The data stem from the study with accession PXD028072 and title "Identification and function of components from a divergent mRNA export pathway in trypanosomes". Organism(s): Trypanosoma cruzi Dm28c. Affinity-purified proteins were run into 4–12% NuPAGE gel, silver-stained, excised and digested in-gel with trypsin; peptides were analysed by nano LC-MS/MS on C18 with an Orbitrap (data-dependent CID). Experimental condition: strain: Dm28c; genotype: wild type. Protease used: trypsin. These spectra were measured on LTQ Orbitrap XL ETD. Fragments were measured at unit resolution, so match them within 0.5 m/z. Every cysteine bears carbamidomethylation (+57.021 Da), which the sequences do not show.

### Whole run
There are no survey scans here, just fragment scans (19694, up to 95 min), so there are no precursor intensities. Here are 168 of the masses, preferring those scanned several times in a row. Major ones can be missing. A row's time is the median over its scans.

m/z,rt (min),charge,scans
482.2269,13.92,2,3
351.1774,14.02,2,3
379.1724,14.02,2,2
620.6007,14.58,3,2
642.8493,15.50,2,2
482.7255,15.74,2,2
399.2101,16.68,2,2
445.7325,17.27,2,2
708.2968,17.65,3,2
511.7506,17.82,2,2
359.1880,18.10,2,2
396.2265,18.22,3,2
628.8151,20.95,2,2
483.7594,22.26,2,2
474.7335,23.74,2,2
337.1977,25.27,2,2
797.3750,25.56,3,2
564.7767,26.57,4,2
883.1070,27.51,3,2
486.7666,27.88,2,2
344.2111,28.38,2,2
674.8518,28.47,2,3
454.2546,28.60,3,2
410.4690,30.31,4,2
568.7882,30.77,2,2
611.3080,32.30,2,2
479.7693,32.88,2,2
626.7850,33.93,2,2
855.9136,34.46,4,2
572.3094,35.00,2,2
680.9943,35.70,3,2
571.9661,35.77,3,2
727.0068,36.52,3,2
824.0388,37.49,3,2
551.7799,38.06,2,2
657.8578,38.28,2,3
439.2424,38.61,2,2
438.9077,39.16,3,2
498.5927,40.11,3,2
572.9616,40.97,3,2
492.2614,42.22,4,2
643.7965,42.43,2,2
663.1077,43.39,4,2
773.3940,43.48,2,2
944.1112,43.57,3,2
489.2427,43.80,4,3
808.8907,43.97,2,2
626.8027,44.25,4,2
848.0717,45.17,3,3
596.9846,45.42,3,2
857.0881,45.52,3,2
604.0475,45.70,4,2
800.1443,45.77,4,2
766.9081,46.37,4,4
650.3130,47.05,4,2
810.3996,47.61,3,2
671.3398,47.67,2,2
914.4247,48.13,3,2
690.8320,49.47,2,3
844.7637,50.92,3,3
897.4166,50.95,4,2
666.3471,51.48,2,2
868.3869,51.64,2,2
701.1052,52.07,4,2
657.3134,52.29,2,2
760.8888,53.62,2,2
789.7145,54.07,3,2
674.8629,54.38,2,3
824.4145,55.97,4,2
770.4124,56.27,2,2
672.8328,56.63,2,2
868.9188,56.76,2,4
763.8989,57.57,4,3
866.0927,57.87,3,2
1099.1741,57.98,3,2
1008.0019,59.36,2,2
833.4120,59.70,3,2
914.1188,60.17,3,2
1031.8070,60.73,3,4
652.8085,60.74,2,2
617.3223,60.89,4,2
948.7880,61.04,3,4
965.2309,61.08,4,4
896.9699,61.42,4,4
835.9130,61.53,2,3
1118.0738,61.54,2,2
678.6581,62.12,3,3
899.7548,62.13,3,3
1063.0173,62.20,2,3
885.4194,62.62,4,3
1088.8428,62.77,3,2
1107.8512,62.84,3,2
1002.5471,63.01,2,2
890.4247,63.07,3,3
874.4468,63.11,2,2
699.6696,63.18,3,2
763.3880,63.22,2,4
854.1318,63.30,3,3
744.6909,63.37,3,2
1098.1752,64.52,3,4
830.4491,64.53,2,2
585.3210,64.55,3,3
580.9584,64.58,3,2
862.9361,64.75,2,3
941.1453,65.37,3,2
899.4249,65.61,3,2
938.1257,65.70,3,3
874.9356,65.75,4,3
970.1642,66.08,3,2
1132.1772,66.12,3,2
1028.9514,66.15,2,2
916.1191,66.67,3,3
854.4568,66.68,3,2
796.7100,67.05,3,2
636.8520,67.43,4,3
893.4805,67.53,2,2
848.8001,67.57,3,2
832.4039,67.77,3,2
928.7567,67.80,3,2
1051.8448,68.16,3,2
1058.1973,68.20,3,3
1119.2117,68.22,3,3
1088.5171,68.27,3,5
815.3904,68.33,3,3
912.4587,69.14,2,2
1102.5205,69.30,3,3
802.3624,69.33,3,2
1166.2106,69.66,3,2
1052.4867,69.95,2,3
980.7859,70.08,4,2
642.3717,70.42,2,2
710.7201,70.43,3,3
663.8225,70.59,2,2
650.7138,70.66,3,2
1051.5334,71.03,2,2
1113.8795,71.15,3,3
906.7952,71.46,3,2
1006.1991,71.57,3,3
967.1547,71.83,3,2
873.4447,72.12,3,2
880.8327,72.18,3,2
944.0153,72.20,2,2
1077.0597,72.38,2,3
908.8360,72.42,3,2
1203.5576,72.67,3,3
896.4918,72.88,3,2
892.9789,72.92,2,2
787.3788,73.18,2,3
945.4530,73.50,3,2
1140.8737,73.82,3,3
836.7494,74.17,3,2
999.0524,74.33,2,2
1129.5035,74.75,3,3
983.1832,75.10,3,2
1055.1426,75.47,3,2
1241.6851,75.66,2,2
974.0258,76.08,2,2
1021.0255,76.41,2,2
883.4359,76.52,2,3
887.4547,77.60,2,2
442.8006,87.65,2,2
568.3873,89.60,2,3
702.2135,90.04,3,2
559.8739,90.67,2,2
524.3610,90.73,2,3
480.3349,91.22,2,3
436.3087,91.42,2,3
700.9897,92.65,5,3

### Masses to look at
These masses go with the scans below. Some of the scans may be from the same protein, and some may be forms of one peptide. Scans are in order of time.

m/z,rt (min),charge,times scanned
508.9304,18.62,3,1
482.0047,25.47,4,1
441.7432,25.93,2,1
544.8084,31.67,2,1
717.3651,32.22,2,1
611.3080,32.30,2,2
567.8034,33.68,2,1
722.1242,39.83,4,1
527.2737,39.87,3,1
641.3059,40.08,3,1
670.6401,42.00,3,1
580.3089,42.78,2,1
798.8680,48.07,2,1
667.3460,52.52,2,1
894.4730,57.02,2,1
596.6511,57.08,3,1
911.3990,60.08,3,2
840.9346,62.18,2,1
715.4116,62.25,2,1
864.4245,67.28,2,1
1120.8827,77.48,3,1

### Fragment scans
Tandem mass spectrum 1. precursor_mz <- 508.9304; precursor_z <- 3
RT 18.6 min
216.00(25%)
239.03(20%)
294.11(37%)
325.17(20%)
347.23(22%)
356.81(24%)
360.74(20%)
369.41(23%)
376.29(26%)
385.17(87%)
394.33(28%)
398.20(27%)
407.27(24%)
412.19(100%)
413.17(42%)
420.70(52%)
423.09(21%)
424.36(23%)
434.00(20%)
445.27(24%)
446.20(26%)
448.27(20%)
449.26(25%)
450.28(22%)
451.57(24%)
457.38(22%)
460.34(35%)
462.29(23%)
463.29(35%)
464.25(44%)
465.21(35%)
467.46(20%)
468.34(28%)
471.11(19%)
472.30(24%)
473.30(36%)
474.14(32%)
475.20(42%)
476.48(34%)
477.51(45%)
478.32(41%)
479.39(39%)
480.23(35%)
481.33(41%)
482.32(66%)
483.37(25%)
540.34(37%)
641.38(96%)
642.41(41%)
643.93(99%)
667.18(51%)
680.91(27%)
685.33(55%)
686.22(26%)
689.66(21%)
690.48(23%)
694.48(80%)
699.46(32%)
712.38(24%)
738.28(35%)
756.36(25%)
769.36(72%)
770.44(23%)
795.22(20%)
Likeliest peptide: HTSSSAGGAGATKPPAK 99%
Matched peaks:
216.00(25%) = ?
239.03(20%) = b2
294.11(37%) = ?
325.17(20%) = ?
347.23(22%) = ?
356.81(24%) = y7++
360.74(20%) = ?
369.41(23%) = ?
376.29(26%) = ?
385.17(87%) = y8++
394.33(28%) = ?
398.20(27%) = ?
407.27(24%) = b10++
412.19(100%) = y4
413.17(42%) = ?
420.70(52%) = y9++
423.09(21%) = ?
424.36(23%) = ?
434.00(20%) = ?
445.27(24%) = ?
446.20(26%) = ?
448.27(20%) = ?
449.26(25%) = y10++
450.28(22%) = ?
451.57(24%) = ?
457.38(22%) = ?
460.34(35%) = ?
462.29(23%) = ?
463.29(35%) = ?
464.25(44%) = ?
465.21(35%) = ?
467.46(20%) = ?
468.34(28%) = ?
471.11(19%) = ?
472.30(24%) = ?
473.30(36%) = ?
474.14(32%) = ?
475.20(42%) = ?
476.48(34%) = ?
477.51(45%) = ?
478.32(41%) = ?
479.39(39%) = ?
480.23(35%) = ?
481.33(41%) = ?
482.32(66%) = ?
483.37(25%) = ?
540.34(37%) = y5
641.38(96%) = y6
642.41(41%) = y6 13C
643.93(99%) = y15++
667.18(51%) = ?
680.91(27%) = b16-H2O++
685.33(55%) = b8
686.22(26%) = b8 13C
689.66(21%) = ?
690.48(23%) = ?
694.48(80%) = y16++
699.46(32%) = ?
712.38(24%) = y7
738.28(35%) = ?
756.36(25%) = b9
769.36(72%) = y8
770.44(23%) = y8 13C
795.22(20%) = ?

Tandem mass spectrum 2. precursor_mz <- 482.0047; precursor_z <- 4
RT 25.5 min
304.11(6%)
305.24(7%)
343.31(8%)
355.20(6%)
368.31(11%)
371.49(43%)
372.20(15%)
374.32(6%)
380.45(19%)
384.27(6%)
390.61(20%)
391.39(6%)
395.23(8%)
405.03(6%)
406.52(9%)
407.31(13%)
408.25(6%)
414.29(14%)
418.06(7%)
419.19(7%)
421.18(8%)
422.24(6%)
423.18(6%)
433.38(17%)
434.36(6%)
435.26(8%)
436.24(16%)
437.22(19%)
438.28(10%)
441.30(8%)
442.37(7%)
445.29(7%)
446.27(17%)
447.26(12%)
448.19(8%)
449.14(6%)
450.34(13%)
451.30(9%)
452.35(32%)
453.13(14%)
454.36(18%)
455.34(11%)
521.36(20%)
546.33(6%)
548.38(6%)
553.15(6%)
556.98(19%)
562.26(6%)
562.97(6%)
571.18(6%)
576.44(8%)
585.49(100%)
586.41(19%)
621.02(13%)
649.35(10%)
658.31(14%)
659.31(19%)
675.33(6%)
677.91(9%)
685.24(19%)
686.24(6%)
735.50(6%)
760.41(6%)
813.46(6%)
Against scan 1, the neutral mass is about 400.22 Da heavier. The peaks in common include scan 1's b8 and b10++. Moved by the same mass, divided by the ion's charge: scan 1's y7++ to 556.98 (y10++ here), y8++ to 585.49 (y11++ here), y9++ to 621.02 (y12++ here), y10++ to 649.35 (y13++ here).
Likeliest peptide: HTSSSAGGAGATKPPAKFPR 99%
Matched peaks:
304.11(6%) = ?
305.24(7%) = ?
343.31(8%) = b8++
355.20(6%) = ?
368.31(11%) = ?
371.49(43%) = y10+++
372.20(15%) = ?
374.32(6%) = ?
380.45(19%) = ?
384.27(6%) = ?
390.61(20%) = ?
391.39(6%) = ?
395.23(8%) = ?
405.03(6%) = ?
406.52(9%) = ?
407.31(13%) = b10++
408.25(6%) = ?
414.29(14%) = ?
418.06(7%) = ?
419.19(7%) = y3
421.18(8%) = ?
422.24(6%) = ?
423.18(6%) = ?
433.38(17%) = ?
434.36(6%) = ?
435.26(8%) = ?
436.24(16%) = ?
437.22(19%) = ?
438.28(10%) = ?
441.30(8%) = ?
442.37(7%) = ?
445.29(7%) = ?
446.27(17%) = ?
447.26(12%) = ?
448.19(8%) = ?
449.14(6%) = ?
450.34(13%) = ?
451.30(9%) = ?
452.35(32%) = y14+++
453.13(14%) = ?
454.36(18%) = ?
455.34(11%) = ?
521.36(20%) = y9++
546.33(6%) = ?
548.38(6%) = ?
553.15(6%) = ?
556.98(19%) = y10++
562.26(6%) = ?
562.97(6%) = ?
571.18(6%) = b6
576.44(8%) = ?
585.49(100%) = y11++
586.41(19%) = ?
621.02(13%) = y12++
649.35(10%) = y13++
658.31(14%) = ?
659.31(19%) = ?
675.33(6%) = ?
677.91(9%) = y14++
685.24(19%) = b8
686.24(6%) = b8 13C
735.50(6%) = ?
760.41(6%) = ?
813.46(6%) = b10

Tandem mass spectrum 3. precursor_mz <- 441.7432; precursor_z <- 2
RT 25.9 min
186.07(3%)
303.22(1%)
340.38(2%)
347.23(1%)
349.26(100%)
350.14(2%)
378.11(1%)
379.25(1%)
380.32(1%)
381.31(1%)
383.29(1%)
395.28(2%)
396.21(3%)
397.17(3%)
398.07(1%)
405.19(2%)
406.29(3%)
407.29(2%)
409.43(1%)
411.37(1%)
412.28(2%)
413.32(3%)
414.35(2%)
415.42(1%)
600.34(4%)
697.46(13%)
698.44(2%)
Likeliest peptide: ANPPTVGAR 90%
Matched peaks:
186.07(3%) = b2
303.22(1%) = ?
340.38(2%) = ?
347.23(1%) = ?
349.26(100%) = y7++
350.14(2%) = ?
378.11(1%) = ?
379.25(1%) = ?
380.32(1%) = ?
381.31(1%) = ?
383.29(1%) = ?
395.28(2%) = ?
396.21(3%) = ?
397.17(3%) = ?
398.07(1%) = ?
405.19(2%) = ?
406.29(3%) = y8++
407.29(2%) = ?
409.43(1%) = ?
411.37(1%) = ?
412.28(2%) = ?
413.32(3%) = ?
414.35(2%) = ?
415.42(1%) = ?
600.34(4%) = y6
697.46(13%) = y7
698.44(2%) = y7 13C

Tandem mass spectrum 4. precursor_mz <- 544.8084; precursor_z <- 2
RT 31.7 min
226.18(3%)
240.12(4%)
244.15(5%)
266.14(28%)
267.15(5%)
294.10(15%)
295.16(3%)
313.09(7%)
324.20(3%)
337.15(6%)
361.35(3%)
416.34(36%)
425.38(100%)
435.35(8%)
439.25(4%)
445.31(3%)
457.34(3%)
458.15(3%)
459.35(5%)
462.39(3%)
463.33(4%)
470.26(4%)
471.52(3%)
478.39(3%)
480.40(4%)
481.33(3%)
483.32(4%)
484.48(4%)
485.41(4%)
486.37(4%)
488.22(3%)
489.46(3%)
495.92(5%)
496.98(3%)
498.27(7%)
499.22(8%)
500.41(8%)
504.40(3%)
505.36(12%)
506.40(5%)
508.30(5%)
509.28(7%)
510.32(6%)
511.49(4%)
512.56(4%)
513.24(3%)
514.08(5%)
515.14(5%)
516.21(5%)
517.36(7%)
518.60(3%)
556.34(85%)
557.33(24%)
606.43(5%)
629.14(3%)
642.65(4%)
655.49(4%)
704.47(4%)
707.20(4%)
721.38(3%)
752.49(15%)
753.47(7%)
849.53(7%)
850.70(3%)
Likeliest peptide: (-17.03)-QQPPVPSKPK 99%
Matched peaks:
226.18(3%) = y2-H2O
240.12(4%) = b2
244.15(5%) = y2
266.14(28%) = ?
267.15(5%) = ?
294.10(15%) = ?
295.16(3%) = ?
313.09(7%) = ?
324.20(3%) = ?
337.15(6%) = b3
361.35(3%) = ?
416.34(36%) = b4-H2O or y8-H2O++
425.38(100%) = y8++
435.35(8%) = ?
439.25(4%) = ?
445.31(3%) = ?
457.34(3%) = ?
458.15(3%) = ?
459.35(5%) = y4
462.39(3%) = ?
463.33(4%) = ?
470.26(4%) = ?
471.52(3%) = ?
478.39(3%) = ?
480.40(4%) = ?
481.33(3%) = ?
483.32(4%) = ?
484.48(4%) = ?
485.41(4%) = ?
486.37(4%) = ?
488.22(3%) = ?
489.46(3%) = ?
495.92(5%) = ?
496.98(3%) = ?
498.27(7%) = ?
499.22(8%) = ?
500.41(8%) = ?
504.40(3%) = ?
505.36(12%) = a5
506.40(5%) = ?
508.30(5%) = ?
509.28(7%) = ?
510.32(6%) = ?
511.49(4%) = ?
512.56(4%) = ?
513.24(3%) = ?
514.08(5%) = ?
515.14(5%) = ?
516.21(5%) = ?
517.36(7%) = ?
518.60(3%) = ?
556.34(85%) = y5
557.33(24%) = y5 13C
606.43(5%) = ?
629.14(3%) = ?
642.65(4%) = ?
655.49(4%) = y6
704.47(4%) = ?
707.20(4%) = ?
721.38(3%) = ?
752.49(15%) = y7
753.47(7%) = y7 13C
849.53(7%) = y8
850.70(3%) = y8 13C

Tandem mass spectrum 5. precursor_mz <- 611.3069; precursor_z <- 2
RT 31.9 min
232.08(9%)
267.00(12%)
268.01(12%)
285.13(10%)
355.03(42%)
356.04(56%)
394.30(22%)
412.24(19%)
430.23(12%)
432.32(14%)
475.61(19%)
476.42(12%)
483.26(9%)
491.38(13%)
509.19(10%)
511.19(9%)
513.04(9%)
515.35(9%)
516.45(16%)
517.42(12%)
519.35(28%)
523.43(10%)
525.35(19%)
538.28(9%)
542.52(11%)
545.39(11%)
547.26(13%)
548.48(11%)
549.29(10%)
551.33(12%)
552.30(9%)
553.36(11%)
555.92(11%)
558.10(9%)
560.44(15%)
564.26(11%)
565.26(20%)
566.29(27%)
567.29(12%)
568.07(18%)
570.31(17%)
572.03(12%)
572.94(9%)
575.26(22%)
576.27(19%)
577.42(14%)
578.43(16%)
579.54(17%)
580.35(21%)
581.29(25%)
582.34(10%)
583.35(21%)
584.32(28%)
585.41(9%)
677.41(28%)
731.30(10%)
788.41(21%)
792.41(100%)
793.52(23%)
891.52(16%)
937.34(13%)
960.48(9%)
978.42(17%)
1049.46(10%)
Likeliest peptide: ATASVDASSSIGR 99%
Matched peaks:
232.08(9%) = y2
267.00(12%) = ?
268.01(12%) = ?
285.13(10%) = ?
355.03(42%) = ?
356.04(56%) = ?
394.30(22%) = ?
412.24(19%) = b5-H2O
430.23(12%) = b5
432.32(14%) = y4
475.61(19%) = ?
476.42(12%) = ?
483.26(9%) = ?
491.38(13%) = ?
509.19(10%) = ?
511.19(9%) = ?
513.04(9%) = ?
515.35(9%) = ?
516.45(16%) = ?
517.42(12%) = ?
519.35(28%) = y5
523.43(10%) = ?
525.35(19%) = y11++
538.28(9%) = ?
542.52(11%) = ?
545.39(11%) = b6
547.26(13%) = ?
548.48(11%) = ?
549.29(10%) = ?
551.33(12%) = ?
552.30(9%) = ?
553.36(11%) = ?
555.92(11%) = ?
558.10(9%) = ?
560.44(15%) = ?
564.26(11%) = ?
565.26(20%) = ?
566.29(27%) = ?
567.29(12%) = ?
568.07(18%) = ?
570.31(17%) = ?
572.03(12%) = ?
572.94(9%) = ?
575.26(22%) = ?
576.27(19%) = ?
577.42(14%) = ?
578.43(16%) = ?
579.54(17%) = ?
580.35(21%) = ?
581.29(25%) = ?
582.34(10%) = ?
583.35(21%) = ?
584.32(28%) = ?
585.41(9%) = ?
677.41(28%) = y7
731.30(10%) = ?
788.41(21%) = ?
792.41(100%) = y8
793.52(23%) = y8 13C
891.52(16%) = y9
937.34(13%) = ?
960.48(9%) = y10-H2O
978.42(17%) = y10
1049.46(10%) = y11

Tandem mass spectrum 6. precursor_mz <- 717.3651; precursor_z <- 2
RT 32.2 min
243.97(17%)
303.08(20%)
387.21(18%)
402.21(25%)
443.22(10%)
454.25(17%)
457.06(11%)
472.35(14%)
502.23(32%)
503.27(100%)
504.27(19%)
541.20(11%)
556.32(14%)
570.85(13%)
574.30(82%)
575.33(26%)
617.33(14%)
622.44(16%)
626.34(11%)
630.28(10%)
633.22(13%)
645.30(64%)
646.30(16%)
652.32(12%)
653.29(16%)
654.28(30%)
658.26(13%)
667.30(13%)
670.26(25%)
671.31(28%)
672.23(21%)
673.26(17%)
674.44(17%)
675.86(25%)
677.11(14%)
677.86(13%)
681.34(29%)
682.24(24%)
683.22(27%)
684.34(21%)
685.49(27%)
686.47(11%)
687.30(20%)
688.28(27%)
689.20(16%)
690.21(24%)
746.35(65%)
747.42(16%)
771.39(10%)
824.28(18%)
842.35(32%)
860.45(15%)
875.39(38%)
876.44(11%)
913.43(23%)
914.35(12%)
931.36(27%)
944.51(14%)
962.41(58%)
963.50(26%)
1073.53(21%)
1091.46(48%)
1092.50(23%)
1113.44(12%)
Likeliest peptide: TAAVESETAATVQR 99%
Matched peaks:
243.97(17%) = b3
303.08(20%) = y2
387.21(18%) = ?
402.21(25%) = y3
443.22(10%) = ?
454.25(17%) = b5-H2O
457.06(11%) = ?
472.35(14%) = ?
502.23(32%) = ?
503.27(100%) = y4
504.27(19%) = y4 13C
541.20(11%) = b6-H2O
556.32(14%) = ?
570.85(13%) = ?
574.30(82%) = y5
575.33(26%) = y5 13C
617.33(14%) = ?
622.44(16%) = ?
626.34(11%) = ?
630.28(10%) = ?
633.22(13%) = ?
645.30(64%) = y6
646.30(16%) = y6 13C
652.32(12%) = ?
653.29(16%) = ?
654.28(30%) = ?
658.26(13%) = ?
667.30(13%) = ?
670.26(25%) = b7-H2O
671.31(28%) = ?
672.23(21%) = ?
673.26(17%) = ?
674.44(17%) = ?
675.86(25%) = ?
677.11(14%) = ?
677.86(13%) = ?
681.34(29%) = ?
682.24(24%) = ?
683.22(27%) = ?
684.34(21%) = ?
685.49(27%) = ?
686.47(11%) = ?
687.30(20%) = ?
688.28(27%) = b7
689.20(16%) = ?
690.21(24%) = ?
746.35(65%) = y7
747.42(16%) = y7 13C
771.39(10%) = b8-H2O
824.28(18%) = ?
842.35(32%) = b9-H2O
860.45(15%) = b9
875.39(38%) = y8
876.44(11%) = y8 13C
913.43(23%) = b10-H2O
914.35(12%) = b10-H2O 13C
931.36(27%) = b10
944.51(14%) = ?
962.41(58%) = y9
963.50(26%) = y9 13C
1073.53(21%) = ?
1091.46(48%) = y10
1092.50(23%) = y10 13C
1113.44(12%) = b12-H2O

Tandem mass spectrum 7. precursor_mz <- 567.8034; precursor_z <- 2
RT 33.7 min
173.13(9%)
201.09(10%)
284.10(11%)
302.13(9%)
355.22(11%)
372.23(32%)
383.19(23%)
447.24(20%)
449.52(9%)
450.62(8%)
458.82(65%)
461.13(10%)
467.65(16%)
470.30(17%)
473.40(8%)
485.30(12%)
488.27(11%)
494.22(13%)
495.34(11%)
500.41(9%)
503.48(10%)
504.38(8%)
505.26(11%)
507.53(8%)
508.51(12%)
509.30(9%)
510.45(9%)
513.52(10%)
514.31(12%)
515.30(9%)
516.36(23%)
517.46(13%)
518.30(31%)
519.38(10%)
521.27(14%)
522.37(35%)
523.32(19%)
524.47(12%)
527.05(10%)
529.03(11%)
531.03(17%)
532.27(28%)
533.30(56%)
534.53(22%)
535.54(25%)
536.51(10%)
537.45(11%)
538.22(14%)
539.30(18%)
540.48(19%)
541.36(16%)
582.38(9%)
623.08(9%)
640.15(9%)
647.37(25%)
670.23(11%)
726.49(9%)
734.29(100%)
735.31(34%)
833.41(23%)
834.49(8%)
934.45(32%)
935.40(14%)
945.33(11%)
Likeliest peptide: SLTVSEASNVK 99%
Matched peaks:
173.13(9%) = a2
201.09(10%) = b2
284.10(11%) = b3-H2O
302.13(9%) = b3
355.22(11%) = ?
372.23(32%) = ?
383.19(23%) = b4-H2O
447.24(20%) = y4
449.52(9%) = ?
450.62(8%) = ?
458.82(65%) = y9-H2O++
461.13(10%) = ?
467.65(16%) = ?
470.30(17%) = b5-H2O
473.40(8%) = ?
485.30(12%) = ?
488.27(11%) = b5
494.22(13%) = ?
495.34(11%) = ?
500.41(9%) = ?
503.48(10%) = ?
504.38(8%) = ?
505.26(11%) = ?
507.53(8%) = ?
508.51(12%) = ?
509.30(9%) = ?
510.45(9%) = ?
513.52(10%) = ?
514.31(12%) = ?
515.30(9%) = ?
516.36(23%) = ?
517.46(13%) = ?
518.30(31%) = y5
519.38(10%) = y5 13C
521.27(14%) = ?
522.37(35%) = ?
523.32(19%) = ?
524.47(12%) = ?
527.05(10%) = ?
529.03(11%) = ?
531.03(17%) = ?
532.27(28%) = ?
533.30(56%) = ?
534.53(22%) = ?
535.54(25%) = ?
536.51(10%) = ?
537.45(11%) = ?
538.22(14%) = ?
539.30(18%) = ?
540.48(19%) = ?
541.36(16%) = ?
582.38(9%) = ?
623.08(9%) = ?
640.15(9%) = ?
647.37(25%) = y6
670.23(11%) = b7-H2O
726.49(9%) = ?
734.29(100%) = y7
735.31(34%) = y7 13C
833.41(23%) = y8
834.49(8%) = y8 13C
934.45(32%) = y9
935.40(14%) = y9 13C
945.33(11%) = ?

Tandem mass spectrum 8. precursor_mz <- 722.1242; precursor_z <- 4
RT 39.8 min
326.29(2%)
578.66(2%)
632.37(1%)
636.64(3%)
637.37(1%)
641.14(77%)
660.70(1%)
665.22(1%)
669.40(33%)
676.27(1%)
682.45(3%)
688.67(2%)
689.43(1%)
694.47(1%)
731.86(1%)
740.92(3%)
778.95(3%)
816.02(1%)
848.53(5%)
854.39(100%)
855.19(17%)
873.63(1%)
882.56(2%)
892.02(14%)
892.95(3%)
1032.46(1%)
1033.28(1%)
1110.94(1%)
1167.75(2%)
Likeliest peptide: VIIPENGVNADATEVHAPAKPTQTEQR 90%
Matched peaks:
326.29(2%) = ?
578.66(2%) = ?
632.37(1%) = ?
636.64(3%) = ?
637.37(1%) = ?
641.14(77%) = ?
660.70(1%) = ?
665.22(1%) = ?
669.40(33%) = ?
676.27(1%) = ?
682.45(3%) = y12++
688.67(2%) = y19+++
689.43(1%) = ?
694.47(1%) = ?
731.86(1%) = ?
740.92(3%) = y21+++
778.95(3%) = y22+++
816.02(1%) = ?
848.53(5%) = ?
854.39(100%) = y24+++
855.19(17%) = ?
873.63(1%) = ?
882.56(2%) = ?
892.02(14%) = y25+++
892.95(3%) = ?
1032.46(1%) = ?
1033.28(1%) = ?
1110.94(1%) = ?
1167.75(2%) = ?

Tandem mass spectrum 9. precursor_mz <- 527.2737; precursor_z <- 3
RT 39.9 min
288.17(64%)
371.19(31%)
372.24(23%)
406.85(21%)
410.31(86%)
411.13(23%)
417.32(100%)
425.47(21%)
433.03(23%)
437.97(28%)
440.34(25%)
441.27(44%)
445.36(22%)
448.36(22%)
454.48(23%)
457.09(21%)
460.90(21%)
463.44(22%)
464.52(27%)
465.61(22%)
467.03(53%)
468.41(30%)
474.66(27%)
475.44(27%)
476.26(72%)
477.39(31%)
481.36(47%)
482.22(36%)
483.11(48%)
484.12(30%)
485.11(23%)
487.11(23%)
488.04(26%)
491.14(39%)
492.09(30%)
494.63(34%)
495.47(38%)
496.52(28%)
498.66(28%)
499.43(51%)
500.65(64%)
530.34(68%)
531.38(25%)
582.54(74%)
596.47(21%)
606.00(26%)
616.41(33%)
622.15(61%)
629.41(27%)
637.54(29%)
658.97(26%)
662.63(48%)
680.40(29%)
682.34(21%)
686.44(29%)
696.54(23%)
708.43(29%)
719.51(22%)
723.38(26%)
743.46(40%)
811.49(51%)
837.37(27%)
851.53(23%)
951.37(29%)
Likeliest peptide: AVHEEAAEGGVLEIR 99%
Matched peaks:
288.17(64%) = y2
371.19(31%) = ?
372.24(23%) = ?
406.85(21%) = ?
410.31(86%) = ?
411.13(23%) = ?
417.32(100%) = y3
425.47(21%) = ?
433.03(23%) = ?
437.97(28%) = ?
440.34(25%) = ?
441.27(44%) = ?
445.36(22%) = ?
448.36(22%) = ?
454.48(23%) = ?
457.09(21%) = ?
460.90(21%) = ?
463.44(22%) = ?
464.52(27%) = ?
465.61(22%) = ?
467.03(53%) = ?
468.41(30%) = ?
474.66(27%) = ?
475.44(27%) = ?
476.26(72%) = b10++
477.39(31%) = ?
481.36(47%) = ?
482.22(36%) = ?
483.11(48%) = ?
484.12(30%) = ?
485.11(23%) = ?
487.11(23%) = ?
488.04(26%) = ?
491.14(39%) = ?
492.09(30%) = ?
494.63(34%) = ?
495.47(38%) = ?
496.52(28%) = ?
498.66(28%) = ?
499.43(51%) = ?
500.65(64%) = ?
530.34(68%) = y4
531.38(25%) = y4 13C
582.54(74%) = b12++
596.47(21%) = ?
606.00(26%) = ?
616.41(33%) = ?
622.15(61%) = ?
629.41(27%) = y5
637.54(29%) = ?
658.97(26%) = ?
662.63(48%) = ?
680.40(29%) = ?
682.34(21%) = ?
686.44(29%) = y6
696.54(23%) = ?
708.43(29%) = b7
719.51(22%) = ?
723.38(26%) = ?
743.46(40%) = y7
811.49(51%) = ?
837.37(27%) = b8
851.53(23%) = ?
951.37(29%) = b10

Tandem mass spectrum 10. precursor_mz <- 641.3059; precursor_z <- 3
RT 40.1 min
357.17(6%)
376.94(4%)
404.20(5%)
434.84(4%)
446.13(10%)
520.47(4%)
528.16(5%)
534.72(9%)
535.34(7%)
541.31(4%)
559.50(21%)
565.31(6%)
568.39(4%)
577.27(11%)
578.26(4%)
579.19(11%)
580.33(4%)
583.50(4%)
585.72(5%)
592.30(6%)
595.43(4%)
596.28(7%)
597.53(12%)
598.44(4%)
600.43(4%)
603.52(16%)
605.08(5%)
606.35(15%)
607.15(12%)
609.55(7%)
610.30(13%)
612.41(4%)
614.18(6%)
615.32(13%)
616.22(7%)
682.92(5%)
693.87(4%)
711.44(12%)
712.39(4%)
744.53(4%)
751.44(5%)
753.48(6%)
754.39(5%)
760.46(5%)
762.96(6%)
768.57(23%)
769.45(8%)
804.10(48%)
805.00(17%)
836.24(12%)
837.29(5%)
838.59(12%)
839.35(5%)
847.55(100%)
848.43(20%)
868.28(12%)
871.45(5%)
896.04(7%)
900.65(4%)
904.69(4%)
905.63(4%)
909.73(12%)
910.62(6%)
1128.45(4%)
Likeliest peptide: NNSANGHVFLDFSDKEK 99%
Matched peaks:
357.17(6%) = ?
376.94(4%) = ?
404.20(5%) = y3
434.84(4%) = ?
446.13(10%) = ?
520.47(4%) = ?
528.16(5%) = ?
534.72(9%) = ?
535.34(7%) = ?
541.31(4%) = ?
559.50(21%) = ?
565.31(6%) = ?
568.39(4%) = ?
577.27(11%) = ?
578.26(4%) = ?
579.19(11%) = ?
580.33(4%) = ?
583.50(4%) = ?
585.72(5%) = ?
592.30(6%) = ?
595.43(4%) = ?
596.28(7%) = ?
597.53(12%) = ?
598.44(4%) = ?
600.43(4%) = ?
603.52(16%) = y16+++
605.08(5%) = ?
606.35(15%) = y5
607.15(12%) = ?
609.55(7%) = ?
610.30(13%) = ?
612.41(4%) = ?
614.18(6%) = ?
615.32(13%) = ?
616.22(7%) = ?
682.92(5%) = y11++
693.87(4%) = ?
711.44(12%) = y12++
712.39(4%) = ?
744.53(4%) = ?
751.44(5%) = ?
753.48(6%) = y6
754.39(5%) = ?
760.46(5%) = ?
762.96(6%) = ?
768.57(23%) = y13++
769.45(8%) = ?
804.10(48%) = y14++
805.00(17%) = ?
836.24(12%) = ?
837.29(5%) = ?
838.59(12%) = y15-H2O++
839.35(5%) = ?
847.55(100%) = y15++
848.43(20%) = ?
868.28(12%) = y7
871.45(5%) = ?
896.04(7%) = ?
900.65(4%) = ?
904.69(4%) = ?
905.63(4%) = ?
909.73(12%) = ?
910.62(6%) = ?
1128.45(4%) = y9

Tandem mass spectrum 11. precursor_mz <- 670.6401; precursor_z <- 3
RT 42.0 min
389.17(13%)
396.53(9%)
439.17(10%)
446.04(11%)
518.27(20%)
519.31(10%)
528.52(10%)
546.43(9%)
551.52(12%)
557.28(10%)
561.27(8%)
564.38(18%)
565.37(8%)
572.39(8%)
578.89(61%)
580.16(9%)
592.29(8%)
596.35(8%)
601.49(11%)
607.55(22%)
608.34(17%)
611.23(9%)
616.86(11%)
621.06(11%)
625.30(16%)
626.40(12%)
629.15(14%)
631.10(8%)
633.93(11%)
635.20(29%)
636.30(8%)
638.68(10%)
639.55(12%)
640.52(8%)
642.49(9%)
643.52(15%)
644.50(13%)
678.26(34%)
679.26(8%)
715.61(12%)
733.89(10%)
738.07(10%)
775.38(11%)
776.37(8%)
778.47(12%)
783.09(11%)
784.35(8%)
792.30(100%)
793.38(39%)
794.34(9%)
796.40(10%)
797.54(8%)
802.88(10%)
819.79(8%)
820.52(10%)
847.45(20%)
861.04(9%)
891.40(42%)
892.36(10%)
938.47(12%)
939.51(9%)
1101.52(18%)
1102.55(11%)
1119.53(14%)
Likeliest peptide: ENKPIVDCYVNCEVDR 99%
Matched peaks:
389.17(13%) = y3
396.53(9%) = ?
439.17(10%) = ?
446.04(11%) = ?
518.27(20%) = y4
519.31(10%) = ?
528.52(10%) = ?
546.43(9%) = ?
551.52(12%) = ?
557.28(10%) = ?
561.27(8%) = ?
564.38(18%) = ?
565.37(8%) = ?
572.39(8%) = ?
578.89(61%) = ?
580.16(9%) = ?
592.29(8%) = ?
596.35(8%) = ?
601.49(11%) = ?
607.55(22%) = ?
608.34(17%) = ?
611.23(9%) = ?
616.86(11%) = ?
621.06(11%) = ?
625.30(16%) = ?
626.40(12%) = ?
629.15(14%) = ?
631.10(8%) = ?
633.93(11%) = ?
635.20(29%) = ?
636.30(8%) = ?
638.68(10%) = ?
639.55(12%) = ?
640.52(8%) = ?
642.49(9%) = ?
643.52(15%) = ?
644.50(13%) = ?
678.26(34%) = y5
679.26(8%) = y5 13C
715.61(12%) = ?
733.89(10%) = ?
738.07(10%) = ?
775.38(11%) = ?
776.37(8%) = ?
778.47(12%) = ?
783.09(11%) = ?
784.35(8%) = ?
792.30(100%) = y6
793.38(39%) = y6 13C
794.34(9%) = ?
796.40(10%) = b7
797.54(8%) = ?
802.88(10%) = ?
819.79(8%) = y13++
820.52(10%) = ?
847.45(20%) = ?
861.04(9%) = b14++
891.40(42%) = y7
892.36(10%) = y7 13C
938.47(12%) = b8-H2O
939.51(9%) = b8-H2O 13C
1101.52(18%) = b9-H2O
1102.55(11%) = b9-H2O 13C
1119.53(14%) = b9

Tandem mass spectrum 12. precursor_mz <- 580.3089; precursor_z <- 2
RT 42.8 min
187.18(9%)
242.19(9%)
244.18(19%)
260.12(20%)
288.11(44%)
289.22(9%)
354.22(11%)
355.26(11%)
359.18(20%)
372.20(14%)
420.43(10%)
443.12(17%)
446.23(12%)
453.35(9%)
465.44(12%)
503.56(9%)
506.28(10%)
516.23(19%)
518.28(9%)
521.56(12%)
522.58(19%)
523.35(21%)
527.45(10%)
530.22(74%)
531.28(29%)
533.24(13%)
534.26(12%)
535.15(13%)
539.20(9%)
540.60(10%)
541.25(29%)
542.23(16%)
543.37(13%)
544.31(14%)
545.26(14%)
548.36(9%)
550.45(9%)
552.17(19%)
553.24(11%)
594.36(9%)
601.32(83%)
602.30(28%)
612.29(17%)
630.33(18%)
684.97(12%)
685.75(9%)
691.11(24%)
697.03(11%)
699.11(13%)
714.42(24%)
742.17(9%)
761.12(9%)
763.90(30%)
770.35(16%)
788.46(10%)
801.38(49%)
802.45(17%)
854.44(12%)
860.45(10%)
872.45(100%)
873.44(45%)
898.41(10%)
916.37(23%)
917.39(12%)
Likeliest peptide: TWASLASAQPK 99%
Matched peaks:
187.18(9%) = ?
242.19(9%) = ?
244.18(19%) = y2
260.12(20%) = a2
288.11(44%) = b2
289.22(9%) = ?
354.22(11%) = y3-H2O
355.26(11%) = ?
359.18(20%) = b3
372.20(14%) = y3
420.43(10%) = ?
443.12(17%) = y4
446.23(12%) = b4
453.35(9%) = ?
465.44(12%) = ?
503.56(9%) = ?
506.28(10%) = ?
516.23(19%) = ?
518.28(9%) = ?
521.56(12%) = ?
522.58(19%) = ?
523.35(21%) = ?
527.45(10%) = ?
530.22(74%) = y5
531.28(29%) = y5 13C
533.24(13%) = ?
534.26(12%) = ?
535.15(13%) = ?
539.20(9%) = ?
540.60(10%) = ?
541.25(29%) = b5-H2O
542.23(16%) = ?
543.37(13%) = ?
544.31(14%) = ?
545.26(14%) = ?
548.36(9%) = ?
550.45(9%) = ?
552.17(19%) = ?
553.24(11%) = ?
594.36(9%) = ?
601.32(83%) = y6
602.30(28%) = y6 13C
612.29(17%) = b6-H2O
630.33(18%) = b6
684.97(12%) = ?
685.75(9%) = ?
691.11(24%) = ?
697.03(11%) = ?
699.11(13%) = ?
714.42(24%) = y7
742.17(9%) = ?
761.12(9%) = ?
763.90(30%) = ?
770.35(16%) = b8-H2O
788.46(10%) = b8
801.38(49%) = y8
802.45(17%) = y8 13C
854.44(12%) = y9-H2O
860.45(10%) = ?
872.45(100%) = y9
873.44(45%) = y9 13C
898.41(10%) = b9-H2O
916.37(23%) = b9
917.39(12%) = b9 13C

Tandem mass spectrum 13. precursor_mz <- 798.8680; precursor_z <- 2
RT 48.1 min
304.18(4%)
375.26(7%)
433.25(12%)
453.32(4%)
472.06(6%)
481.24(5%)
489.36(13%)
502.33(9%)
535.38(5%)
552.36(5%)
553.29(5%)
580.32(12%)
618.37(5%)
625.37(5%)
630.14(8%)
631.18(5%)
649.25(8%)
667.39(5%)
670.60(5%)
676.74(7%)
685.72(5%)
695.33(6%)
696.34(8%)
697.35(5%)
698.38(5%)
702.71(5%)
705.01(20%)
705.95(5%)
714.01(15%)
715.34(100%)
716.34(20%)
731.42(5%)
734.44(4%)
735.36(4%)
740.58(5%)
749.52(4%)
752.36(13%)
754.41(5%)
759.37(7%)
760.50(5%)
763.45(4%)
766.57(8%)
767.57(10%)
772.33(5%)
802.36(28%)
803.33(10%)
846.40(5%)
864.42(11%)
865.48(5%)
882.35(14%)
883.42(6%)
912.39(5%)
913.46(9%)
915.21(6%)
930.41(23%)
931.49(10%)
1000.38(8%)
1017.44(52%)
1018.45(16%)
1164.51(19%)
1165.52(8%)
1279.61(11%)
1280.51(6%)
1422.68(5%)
Likeliest peptide: VAFDFSQSPENAER 99%
Matched peaks:
304.18(4%) = y2
375.26(7%) = y3
433.25(12%) = b4
453.32(4%) = ?
472.06(6%) = ?
481.24(5%) = ?
489.36(13%) = y4
502.33(9%) = ?
535.38(5%) = ?
552.36(5%) = a5
553.29(5%) = ?
580.32(12%) = b5
618.37(5%) = y5
625.37(5%) = ?
630.14(8%) = ?
631.18(5%) = ?
649.25(8%) = b6-H2O
667.39(5%) = b6
670.60(5%) = ?
676.74(7%) = ?
685.72(5%) = ?
695.33(6%) = ?
696.34(8%) = ?
697.35(5%) = ?
698.38(5%) = ?
702.71(5%) = ?
705.01(20%) = y12-H2O++
705.95(5%) = ?
714.01(15%) = y12++
715.34(100%) = y6
716.34(20%) = y6 13C
731.42(5%) = ?
734.44(4%) = ?
735.36(4%) = ?
740.58(5%) = ?
749.52(4%) = y13++
752.36(13%) = ?
754.41(5%) = ?
759.37(7%) = ?
760.50(5%) = ?
763.45(4%) = ?
766.57(8%) = ?
767.57(10%) = ?
772.33(5%) = ?
802.36(28%) = y7
803.33(10%) = y7 13C
846.40(5%) = ?
864.42(11%) = b8-H2O
865.48(5%) = ?
882.35(14%) = b8
883.42(6%) = b8 13C
912.39(5%) = y8-H2O
913.46(9%) = y8-NH3
915.21(6%) = ?
930.41(23%) = y8
931.49(10%) = y8 13C
1000.38(8%) = y9-NH3
1017.44(52%) = y9
1018.45(16%) = y9 13C
1164.51(19%) = y10
1165.52(8%) = y10 13C
1279.61(11%) = y11
1280.51(6%) = y11 13C
1422.68(5%) = b13

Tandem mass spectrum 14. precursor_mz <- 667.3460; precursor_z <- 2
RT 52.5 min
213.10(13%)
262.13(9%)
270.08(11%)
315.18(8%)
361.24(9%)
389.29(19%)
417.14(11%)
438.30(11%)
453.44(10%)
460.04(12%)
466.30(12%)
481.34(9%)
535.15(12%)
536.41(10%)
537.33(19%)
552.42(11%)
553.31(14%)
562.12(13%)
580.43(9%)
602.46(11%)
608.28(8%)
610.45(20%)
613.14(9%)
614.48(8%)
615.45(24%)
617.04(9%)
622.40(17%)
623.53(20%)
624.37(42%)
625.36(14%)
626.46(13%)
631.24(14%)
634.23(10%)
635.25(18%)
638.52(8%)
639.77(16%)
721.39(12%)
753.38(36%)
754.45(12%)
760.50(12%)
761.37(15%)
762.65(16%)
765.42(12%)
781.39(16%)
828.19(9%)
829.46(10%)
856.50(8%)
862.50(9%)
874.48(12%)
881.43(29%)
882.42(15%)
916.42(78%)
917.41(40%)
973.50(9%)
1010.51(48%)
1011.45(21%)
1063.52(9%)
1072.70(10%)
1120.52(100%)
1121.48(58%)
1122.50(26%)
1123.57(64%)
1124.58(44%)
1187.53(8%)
Likeliest peptide: LVGFYESVYGAK via the M+1 peak 99%
Matched peaks:
213.10(13%) = b2
262.13(9%) = ?
270.08(11%) = b3
315.18(8%) = ?
361.24(9%) = ?
389.29(19%) = a4
417.14(11%) = b4
438.30(11%) = y4
453.44(10%) = ?
460.04(12%) = ?
466.30(12%) = ?
481.34(9%) = ?
535.15(12%) = ?
536.41(10%) = ?
537.33(19%) = y5
552.42(11%) = ?
553.31(14%) = ?
562.12(13%) = ?
580.43(9%) = b5
602.46(11%) = ?
608.28(8%) = ?
610.45(20%) = y11++
613.14(9%) = ?
614.48(8%) = ?
615.45(24%) = ?
617.04(9%) = ?
622.40(17%) = ?
623.53(20%) = ?
624.37(42%) = y6
625.36(14%) = y6 13C
626.46(13%) = ?
631.24(14%) = ?
634.23(10%) = ?
635.25(18%) = ?
638.52(8%) = ?
639.77(16%) = ?
721.39(12%) = ?
753.38(36%) = y7
754.45(12%) = y7 13C
760.50(12%) = ?
761.37(15%) = ?
762.65(16%) = ?
765.42(12%) = ?
781.39(16%) = ?
828.19(9%) = ?
829.46(10%) = ?
856.50(8%) = ?
862.50(9%) = ?
874.48(12%) = ?
881.43(29%) = ?
882.42(15%) = ?
916.42(78%) = y8
917.41(40%) = y8 13C
973.50(9%) = ?
1010.51(48%) = ?
1011.45(21%) = ?
1063.52(9%) = y9
1072.70(10%) = ?
1120.52(100%) = y10
1121.48(58%) = y10 13C
1122.50(26%) = ?
1123.57(64%) = ?
1124.58(44%) = ?
1187.53(8%) = ?

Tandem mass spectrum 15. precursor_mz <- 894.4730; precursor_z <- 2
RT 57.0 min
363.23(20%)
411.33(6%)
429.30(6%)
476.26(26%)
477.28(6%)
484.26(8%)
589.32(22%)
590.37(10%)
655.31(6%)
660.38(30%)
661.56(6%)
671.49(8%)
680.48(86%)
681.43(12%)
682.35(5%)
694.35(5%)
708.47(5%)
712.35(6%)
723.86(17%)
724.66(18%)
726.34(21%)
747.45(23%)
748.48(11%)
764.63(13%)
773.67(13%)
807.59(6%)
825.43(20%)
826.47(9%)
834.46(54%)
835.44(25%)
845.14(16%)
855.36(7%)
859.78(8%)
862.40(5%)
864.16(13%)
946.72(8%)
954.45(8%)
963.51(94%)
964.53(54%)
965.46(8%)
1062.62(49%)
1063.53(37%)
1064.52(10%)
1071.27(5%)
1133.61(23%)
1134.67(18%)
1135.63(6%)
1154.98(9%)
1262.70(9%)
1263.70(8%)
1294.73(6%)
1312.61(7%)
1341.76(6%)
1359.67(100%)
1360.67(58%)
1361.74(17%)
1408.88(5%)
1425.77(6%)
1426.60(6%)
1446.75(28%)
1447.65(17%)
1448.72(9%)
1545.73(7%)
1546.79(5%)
Likeliest peptide: LEVSPEAVESSALLTSR 99%
Matched peaks:
363.23(20%) = y3
411.33(6%) = b4-H2O
429.30(6%) = b4
476.26(26%) = y4
477.28(6%) = y4 13C
484.26(8%) = ?
589.32(22%) = y5
590.37(10%) = y5 13C
655.31(6%) = b6
660.38(30%) = y6
661.56(6%) = y6 13C
671.49(8%) = y13-H2O++
680.48(86%) = y13++
681.43(12%) = ?
682.35(5%) = ?
694.35(5%) = ?
708.47(5%) = b7-H2O
712.35(6%) = ?
723.86(17%) = y14++
724.66(18%) = ?
726.34(21%) = b7
747.45(23%) = y7
748.48(11%) = y7 13C
764.63(13%) = y15-H2O++
773.67(13%) = y15++
807.59(6%) = ?
825.43(20%) = b8
826.47(9%) = b8 13C
834.46(54%) = y8
835.44(25%) = y8 13C
845.14(16%) = ?
855.36(7%) = ?
859.78(8%) = ?
862.40(5%) = ?
864.16(13%) = ?
946.72(8%) = ?
954.45(8%) = b9
963.51(94%) = y9
964.53(54%) = y9 13C
965.46(8%) = ?
1062.62(49%) = y10
1063.53(37%) = y10 13C
1064.52(10%) = ?
1071.27(5%) = ?
1133.61(23%) = y11
1134.67(18%) = y11 13C
1135.63(6%) = ?
1154.98(9%) = ?
1262.70(9%) = y12
1263.70(8%) = y12 13C
1294.73(6%) = b13-H2O
1312.61(7%) = b13
1341.76(6%) = y13-H2O
1359.67(100%) = y13
1360.67(58%) = y13 13C
1361.74(17%) = ?
1408.88(5%) = ?
1425.77(6%) = b14
1426.60(6%) = b14 13C
1446.75(28%) = y14
1447.65(17%) = y14 13C
1448.72(9%) = ?
1545.73(7%) = y15
1546.79(5%) = y15 13C

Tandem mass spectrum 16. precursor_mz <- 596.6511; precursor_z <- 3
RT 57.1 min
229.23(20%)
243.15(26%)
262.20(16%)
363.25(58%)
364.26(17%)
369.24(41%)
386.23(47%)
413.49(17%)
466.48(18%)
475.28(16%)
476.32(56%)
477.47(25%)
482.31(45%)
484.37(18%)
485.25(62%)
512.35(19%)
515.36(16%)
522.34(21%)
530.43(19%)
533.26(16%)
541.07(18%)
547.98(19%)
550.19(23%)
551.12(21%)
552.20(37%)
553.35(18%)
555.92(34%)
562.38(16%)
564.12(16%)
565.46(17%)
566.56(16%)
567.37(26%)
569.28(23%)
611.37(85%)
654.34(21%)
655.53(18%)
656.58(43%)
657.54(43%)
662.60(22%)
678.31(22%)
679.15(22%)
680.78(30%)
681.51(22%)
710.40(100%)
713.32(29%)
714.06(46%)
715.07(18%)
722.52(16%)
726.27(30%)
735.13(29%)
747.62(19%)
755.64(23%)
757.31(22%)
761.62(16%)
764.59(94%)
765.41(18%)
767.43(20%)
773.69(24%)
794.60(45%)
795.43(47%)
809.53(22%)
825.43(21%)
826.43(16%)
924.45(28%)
Same neutral mass as scan 15, in a different charge state and at about the same time. The peaks in common include that scan's b7, b8, y3, y4, y7, y13++ and y15++.
Likeliest peptide: LEVSPEAVESSALLTSR 99%
Matched peaks:
229.23(20%) = ?
243.15(26%) = b2
262.20(16%) = y2
363.25(58%) = y3
364.26(17%) = y3 13C
369.24(41%) = ?
386.23(47%) = ?
413.49(17%) = b8++
466.48(18%) = ?
475.28(16%) = ?
476.32(56%) = y4
477.47(25%) = y4 13C
482.31(45%) = y9++
484.37(18%) = ?
485.25(62%) = ?
512.35(19%) = ?
515.36(16%) = ?
522.34(21%) = ?
530.43(19%) = ?
533.26(16%) = ?
541.07(18%) = ?
547.98(19%) = ?
550.19(23%) = ?
551.12(21%) = ?
552.20(37%) = ?
553.35(18%) = ?
555.92(34%) = b11-H2O++
562.38(16%) = ?
564.12(16%) = ?
565.46(17%) = ?
566.56(16%) = ?
567.37(26%) = y11++
569.28(23%) = ?
611.37(85%) = ?
654.34(21%) = ?
655.53(18%) = ?
656.58(43%) = ?
657.54(43%) = ?
662.60(22%) = ?
678.31(22%) = ?
679.15(22%) = ?
680.78(30%) = y13++
681.51(22%) = ?
710.40(100%) = ?
713.32(29%) = b14++
714.06(46%) = ?
715.07(18%) = ?
722.52(16%) = ?
726.27(30%) = b7
735.13(29%) = ?
747.62(19%) = y7
755.64(23%) = ?
757.31(22%) = ?
761.62(16%) = ?
764.59(94%) = ?
765.41(18%) = ?
767.43(20%) = ?
773.69(24%) = y15++
794.60(45%) = ?
795.43(47%) = ?
809.53(22%) = ?
825.43(21%) = b8
826.43(16%) = ?
924.45(28%) = ?

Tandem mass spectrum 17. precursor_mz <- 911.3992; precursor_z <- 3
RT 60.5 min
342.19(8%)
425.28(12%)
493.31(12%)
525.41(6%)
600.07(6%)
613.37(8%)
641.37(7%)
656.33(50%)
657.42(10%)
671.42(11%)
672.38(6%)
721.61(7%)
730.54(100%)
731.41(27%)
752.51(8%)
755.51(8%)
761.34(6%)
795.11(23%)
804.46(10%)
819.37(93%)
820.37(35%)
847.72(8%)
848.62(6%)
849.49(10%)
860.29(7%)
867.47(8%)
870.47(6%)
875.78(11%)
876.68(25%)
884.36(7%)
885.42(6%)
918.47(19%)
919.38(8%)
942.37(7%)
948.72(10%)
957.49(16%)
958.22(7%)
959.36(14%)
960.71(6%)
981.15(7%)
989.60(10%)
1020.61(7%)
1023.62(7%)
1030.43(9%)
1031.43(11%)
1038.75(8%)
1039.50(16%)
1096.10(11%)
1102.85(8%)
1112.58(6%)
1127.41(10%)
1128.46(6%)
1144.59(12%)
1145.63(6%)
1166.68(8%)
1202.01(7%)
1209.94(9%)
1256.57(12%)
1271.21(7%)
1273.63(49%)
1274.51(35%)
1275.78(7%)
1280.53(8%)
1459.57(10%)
Likeliest peptide: none found

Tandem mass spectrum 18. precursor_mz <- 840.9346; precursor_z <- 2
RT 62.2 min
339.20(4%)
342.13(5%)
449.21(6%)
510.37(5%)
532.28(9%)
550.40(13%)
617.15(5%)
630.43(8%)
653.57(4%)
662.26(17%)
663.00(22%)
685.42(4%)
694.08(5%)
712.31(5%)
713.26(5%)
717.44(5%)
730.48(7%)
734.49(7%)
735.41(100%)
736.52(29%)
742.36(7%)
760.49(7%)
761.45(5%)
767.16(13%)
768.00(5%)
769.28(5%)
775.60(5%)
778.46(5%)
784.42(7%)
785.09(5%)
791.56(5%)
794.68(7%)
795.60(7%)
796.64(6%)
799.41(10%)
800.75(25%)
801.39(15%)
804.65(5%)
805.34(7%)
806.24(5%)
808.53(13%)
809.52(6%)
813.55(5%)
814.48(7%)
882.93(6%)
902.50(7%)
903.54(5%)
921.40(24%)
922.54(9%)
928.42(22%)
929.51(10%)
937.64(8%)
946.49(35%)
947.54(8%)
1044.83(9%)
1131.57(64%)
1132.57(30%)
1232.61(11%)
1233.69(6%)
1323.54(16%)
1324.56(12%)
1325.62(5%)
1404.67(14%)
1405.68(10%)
Likeliest peptide: IYGDTPLWPQLYSK 99%
Matched peaks:
339.20(4%) = ?
342.13(5%) = ?
449.21(6%) = b4
510.37(5%) = y4
532.28(9%) = b5-H2O
550.40(13%) = b5
617.15(5%) = ?
630.43(8%) = ?
653.57(4%) = ?
662.26(17%) = ?
663.00(22%) = ?
685.42(4%) = ?
694.08(5%) = ?
712.31(5%) = ?
713.26(5%) = ?
717.44(5%) = y6-H2O
730.48(7%) = ?
734.49(7%) = ?
735.41(100%) = y6
736.52(29%) = y6 13C
742.36(7%) = b7-H2O
760.49(7%) = b7
761.45(5%) = ?
767.16(13%) = ?
768.00(5%) = ?
769.28(5%) = ?
775.60(5%) = ?
778.46(5%) = ?
784.42(7%) = y13++
785.09(5%) = ?
791.56(5%) = ?
794.68(7%) = ?
795.60(7%) = ?
796.64(6%) = ?
799.41(10%) = ?
800.75(25%) = ?
801.39(15%) = ?
804.65(5%) = ?
805.34(7%) = ?
806.24(5%) = ?
808.53(13%) = ?
809.52(6%) = ?
813.55(5%) = ?
814.48(7%) = ?
882.93(6%) = ?
902.50(7%) = ?
903.54(5%) = ?
921.40(24%) = y7
922.54(9%) = y7 13C
928.42(22%) = b8-H2O
929.51(10%) = b8-H2O 13C
937.64(8%) = ?
946.49(35%) = b8
947.54(8%) = b8 13C
1044.83(9%) = ?
1131.57(64%) = y9
1132.57(30%) = y9 13C
1232.61(11%) = y10
1233.69(6%) = y10 13C
1323.54(16%) = ?
1324.56(12%) = ?
1325.62(5%) = ?
1404.67(14%) = y12
1405.68(10%) = y12 13C

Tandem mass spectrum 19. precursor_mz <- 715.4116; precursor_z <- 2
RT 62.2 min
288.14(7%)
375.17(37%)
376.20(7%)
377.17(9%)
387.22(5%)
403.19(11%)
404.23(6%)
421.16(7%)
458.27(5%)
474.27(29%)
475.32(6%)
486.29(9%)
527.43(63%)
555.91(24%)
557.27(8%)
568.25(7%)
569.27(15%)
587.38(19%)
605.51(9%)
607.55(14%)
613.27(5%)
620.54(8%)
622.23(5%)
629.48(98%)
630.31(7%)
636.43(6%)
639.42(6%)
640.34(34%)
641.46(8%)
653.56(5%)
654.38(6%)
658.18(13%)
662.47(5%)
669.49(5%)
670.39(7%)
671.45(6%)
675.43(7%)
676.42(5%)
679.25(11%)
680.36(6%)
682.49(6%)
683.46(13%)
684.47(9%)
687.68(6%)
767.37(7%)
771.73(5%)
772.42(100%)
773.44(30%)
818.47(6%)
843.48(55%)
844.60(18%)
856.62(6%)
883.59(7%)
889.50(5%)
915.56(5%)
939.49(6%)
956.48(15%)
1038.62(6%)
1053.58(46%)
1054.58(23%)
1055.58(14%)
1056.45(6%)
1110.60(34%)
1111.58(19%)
Likeliest peptide: TAFGPLAANIVSLR 99%
Matched peaks:
288.14(7%) = y2
375.17(37%) = y3
376.20(7%) = y3 13C
377.17(9%) = b4
387.22(5%) = ?
403.19(11%) = ?
404.23(6%) = ?
421.16(7%) = ?
458.27(5%) = ?
474.27(29%) = y4 or b5
475.32(6%) = ?
486.29(9%) = ?
527.43(63%) = y10++
555.91(24%) = y11++
557.27(8%) = ?
568.25(7%) = ?
569.27(15%) = b6-H2O
587.38(19%) = y5 or b6
605.51(9%) = ?
607.55(14%) = ?
613.27(5%) = ?
620.54(8%) = y12-H2O++
622.23(5%) = ?
629.48(98%) = y12++
630.31(7%) = ?
636.43(6%) = ?
639.42(6%) = ?
640.34(34%) = b7-H2O
641.46(8%) = b7-H2O 13C
653.56(5%) = ?
654.38(6%) = ?
658.18(13%) = b7
662.47(5%) = ?
669.49(5%) = ?
670.39(7%) = ?
671.45(6%) = ?
675.43(7%) = ?
676.42(5%) = ?
679.25(11%) = ?
680.36(6%) = ?
682.49(6%) = ?
683.46(13%) = y6-H2O
684.47(9%) = ?
687.68(6%) = ?
767.37(7%) = ?
771.73(5%) = ?
772.42(100%) = y7
773.44(30%) = y7 13C
818.47(6%) = ?
843.48(55%) = y8
844.60(18%) = y8 13C
856.62(6%) = ?
883.59(7%) = ?
889.50(5%) = ?
915.56(5%) = ?
939.49(6%) = ?
956.48(15%) = b10 or y9
1038.62(6%) = b11-NH3
1053.58(46%) = y10
1054.58(23%) = y10 13C
1055.58(14%) = b11
1056.45(6%) = b11 13C
1110.60(34%) = y11
1111.58(19%) = y11 13C

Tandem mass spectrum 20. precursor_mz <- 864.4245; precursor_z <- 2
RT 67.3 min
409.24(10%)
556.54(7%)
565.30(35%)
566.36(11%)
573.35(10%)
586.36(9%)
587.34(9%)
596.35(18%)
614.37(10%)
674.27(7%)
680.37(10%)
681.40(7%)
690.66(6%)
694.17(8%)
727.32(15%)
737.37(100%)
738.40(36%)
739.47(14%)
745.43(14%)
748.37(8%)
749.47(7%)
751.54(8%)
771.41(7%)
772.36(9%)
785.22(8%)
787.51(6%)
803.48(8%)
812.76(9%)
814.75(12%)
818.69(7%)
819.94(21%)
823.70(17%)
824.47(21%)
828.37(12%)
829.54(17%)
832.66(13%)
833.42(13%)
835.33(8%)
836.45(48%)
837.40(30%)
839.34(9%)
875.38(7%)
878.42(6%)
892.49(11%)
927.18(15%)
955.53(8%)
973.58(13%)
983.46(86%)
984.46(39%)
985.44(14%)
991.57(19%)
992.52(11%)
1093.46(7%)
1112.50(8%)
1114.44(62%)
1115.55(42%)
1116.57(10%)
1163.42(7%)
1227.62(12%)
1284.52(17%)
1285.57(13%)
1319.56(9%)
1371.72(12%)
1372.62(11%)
Likeliest peptide: LGDASGLMFVGDGVFSR 99%
Matched peaks:
409.24(10%) = y3
556.54(7%) = ?
565.30(35%) = y5
566.36(11%) = y5 13C
573.35(10%) = ?
586.36(9%) = a7
587.34(9%) = ?
596.35(18%) = b7-H2O
614.37(10%) = b7
674.27(7%) = ?
680.37(10%) = y6
681.40(7%) = ?
690.66(6%) = ?
694.17(8%) = ?
727.32(15%) = b8-H2O
737.37(100%) = y7
738.40(36%) = y7 13C
739.47(14%) = ?
745.43(14%) = b8
748.37(8%) = ?
749.47(7%) = ?
751.54(8%) = ?
771.41(7%) = ?
772.36(9%) = ?
785.22(8%) = ?
787.51(6%) = ?
803.48(8%) = ?
812.76(9%) = ?
814.75(12%) = ?
818.69(7%) = ?
819.94(21%) = ?
823.70(17%) = ?
824.47(21%) = ?
828.37(12%) = ?
829.54(17%) = ?
832.66(13%) = ?
833.42(13%) = ?
835.33(8%) = ?
836.45(48%) = y8
837.40(30%) = y8 13C
839.34(9%) = ?
875.38(7%) = b9-NH3
878.42(6%) = ?
892.49(11%) = b9
927.18(15%) = ?
955.53(8%) = ?
973.58(13%) = b10-H2O
983.46(86%) = y9
984.46(39%) = y9 13C
985.44(14%) = ?
991.57(19%) = b10
992.52(11%) = b10 13C
1093.46(7%) = ?
1112.50(8%) = ?
1114.44(62%) = y10
1115.55(42%) = y10 13C
1116.57(10%) = ?
1163.42(7%) = b12
1227.62(12%) = y11
1284.52(17%) = y12
1285.57(13%) = y12 13C
1319.56(9%) = b14
1371.72(12%) = y13
1372.62(11%) = y13 13C

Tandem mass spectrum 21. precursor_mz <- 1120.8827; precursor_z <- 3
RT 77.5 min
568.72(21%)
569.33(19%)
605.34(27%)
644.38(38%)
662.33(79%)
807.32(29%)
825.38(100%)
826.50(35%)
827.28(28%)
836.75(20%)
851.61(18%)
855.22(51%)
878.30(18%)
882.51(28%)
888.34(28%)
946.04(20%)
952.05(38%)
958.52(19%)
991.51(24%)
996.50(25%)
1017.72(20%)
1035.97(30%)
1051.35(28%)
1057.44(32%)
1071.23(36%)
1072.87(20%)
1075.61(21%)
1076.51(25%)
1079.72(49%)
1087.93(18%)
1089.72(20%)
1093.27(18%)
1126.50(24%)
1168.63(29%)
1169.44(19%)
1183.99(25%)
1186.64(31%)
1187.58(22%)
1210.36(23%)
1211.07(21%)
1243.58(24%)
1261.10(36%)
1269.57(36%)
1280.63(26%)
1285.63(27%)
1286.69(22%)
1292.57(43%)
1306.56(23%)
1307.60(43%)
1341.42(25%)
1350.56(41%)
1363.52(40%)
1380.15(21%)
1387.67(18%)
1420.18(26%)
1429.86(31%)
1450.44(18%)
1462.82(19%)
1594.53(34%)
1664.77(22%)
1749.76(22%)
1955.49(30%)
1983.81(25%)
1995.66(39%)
Likeliest peptide: LASNPAELAEM(+15.99)YGPNSSLTIVDFVYGTTEVR 90%
Matched peaks:
568.72(21%) = ?
569.33(19%) = ?
605.34(27%) = y5
644.38(38%) = ?
662.33(79%) = y6
807.32(29%) = y7-H2O or y14++
825.38(100%) = y7
826.50(35%) = y7 13C
827.28(28%) = ?
836.75(20%) = ?
851.61(18%) = ?
855.22(51%) = ?
878.30(18%) = ?
882.51(28%) = ?
888.34(28%) = ?
946.04(20%) = ?
952.05(38%) = ?
958.52(19%) = ?
991.51(24%) = ?
996.50(25%) = b10
1017.72(20%) = ?
1035.97(30%) = ?
1051.35(28%) = ?
1057.44(32%) = ?
1071.23(36%) = y9
1072.87(20%) = ?
1075.61(21%) = ?
1076.51(25%) = ?
1079.72(49%) = ?
1087.93(18%) = b21++
1089.72(20%) = ?
1093.27(18%) = ?
1126.50(24%) = b11-NH3
1168.63(29%) = y10-H2O
1169.44(19%) = y10-H2O 13C
1183.99(25%) = ?
1186.64(31%) = y10
1187.58(22%) = y10 13C
1210.36(23%) = ?
1211.07(21%) = ?
1243.58(24%) = ?
1261.10(36%) = ?
1269.57(36%) = ?
1280.63(26%) = ?
1285.63(27%) = y11
1286.69(22%) = y11 13C
1292.57(43%) = ?
1306.56(23%) = b12
1307.60(43%) = ?
1341.42(25%) = ?
1350.56(41%) = b25++
1363.52(40%) = b13
1380.15(21%) = ?
1387.67(18%) = ?
1420.18(26%) = b27-H2O++
1429.86(31%) = ?
1450.44(18%) = ?
1462.82(19%) = ?
1594.53(34%) = ?
1664.77(22%) = ?
1749.76(22%) = ?
1955.49(30%) = ?
1983.81(25%) = ?
1995.66(39%) = ?

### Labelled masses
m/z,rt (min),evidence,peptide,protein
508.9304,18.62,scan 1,HTSSSAGGAGATKPPAK,RNA-binding protein (V5BX42)
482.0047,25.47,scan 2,HTSSSAGGAGATKPPAKFPR,RNA-binding protein (V5BX42)
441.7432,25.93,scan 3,ANPPTVGAR,RNA-binding protein (V5BX42)
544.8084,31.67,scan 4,(-17.03)-QQPPVPSKPK,RNA-binding protein (V5BX42)
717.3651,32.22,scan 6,TAAVESETAATVQR,RNA-binding protein (V5BX42)
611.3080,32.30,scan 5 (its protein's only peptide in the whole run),ATASVDASSSIGR,Uncharacterized protein (V5BQL8) (rests on one peptide)
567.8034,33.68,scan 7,SLTVSEASNVK,CHAT domain-containing protein (V5D9G5)
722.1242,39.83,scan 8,VIIPENGVNADATEVHAPAKPTQTEQR,RNA-binding protein (V5BX42)
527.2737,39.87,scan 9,AVHEEAAEGGVLEIR,CHAT domain-containing protein (V5D9G5)
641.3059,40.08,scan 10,NNSANGHVFLDFSDKEK,RNA-binding protein (V5BX42)
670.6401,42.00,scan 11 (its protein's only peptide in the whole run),ENKPIVDCYVNCEVDR,Putative retrotransposon hot spot protein (RHS) (A0A2V2VLC9) (rests on one peptide)
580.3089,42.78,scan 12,TWASLASAQPK,RNA-binding protein (V5BX42)
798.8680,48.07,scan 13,VAFDFSQSPENAER,CHAT domain-containing protein (V5D9G5)
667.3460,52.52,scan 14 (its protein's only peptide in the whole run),LVGFYESVYGAK via the M+1 peak,Putative retrotransposon hot spot protein (RHS) (A0A2V2VLC9) (rests on one peptide)
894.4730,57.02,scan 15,LEVSPEAVESSALLTSR,RNA-binding protein (V5BX42)
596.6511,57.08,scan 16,LEVSPEAVESSALLTSR,RNA-binding protein (V5BX42)
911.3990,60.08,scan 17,unknown,-
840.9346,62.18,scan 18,IYGDTPLWPQLYSK,CHAT domain-containing protein (V5D9G5)
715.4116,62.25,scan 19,TAFGPLAANIVSLR,RNA-binding protein (V5BX42)
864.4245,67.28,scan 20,LGDASGLMFVGDGVFSR,CHAT domain-containing protein (V5D9G5)
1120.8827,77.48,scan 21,LASNPAELAEM(+15.99)YGPNSSLTIVDFVYGTTEVR,RNA-binding protein (V5BX42)

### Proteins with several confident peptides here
- Scans 1, 2, 3, 4, 6, 8, 10, 12, 15, 16, 19 and 21: 11 peptides of RNA-binding protein (TCDM_02118, V5BX42). These scans cover residues 52-82, 182-198, 234-268, 277-323, 348-378 and 385-393 of its 416 residues.
- Scans 7, 9, 13, 18 and 20: 5 peptides of CHAT domain-containing protein (TCDM_07956, V5D9G5). These scans cover residues 495-505, 997-1024, 1051-1067 and 1218-1232 of its 1365 residues.
- Scans 11 and 14: 2 peptides of Putative retrotransposon hot spot protein (RHS) (C4B63_16g307, A0A2V2VLC9). These scans cover residues 200-211 and 278-293 of its 580 residues.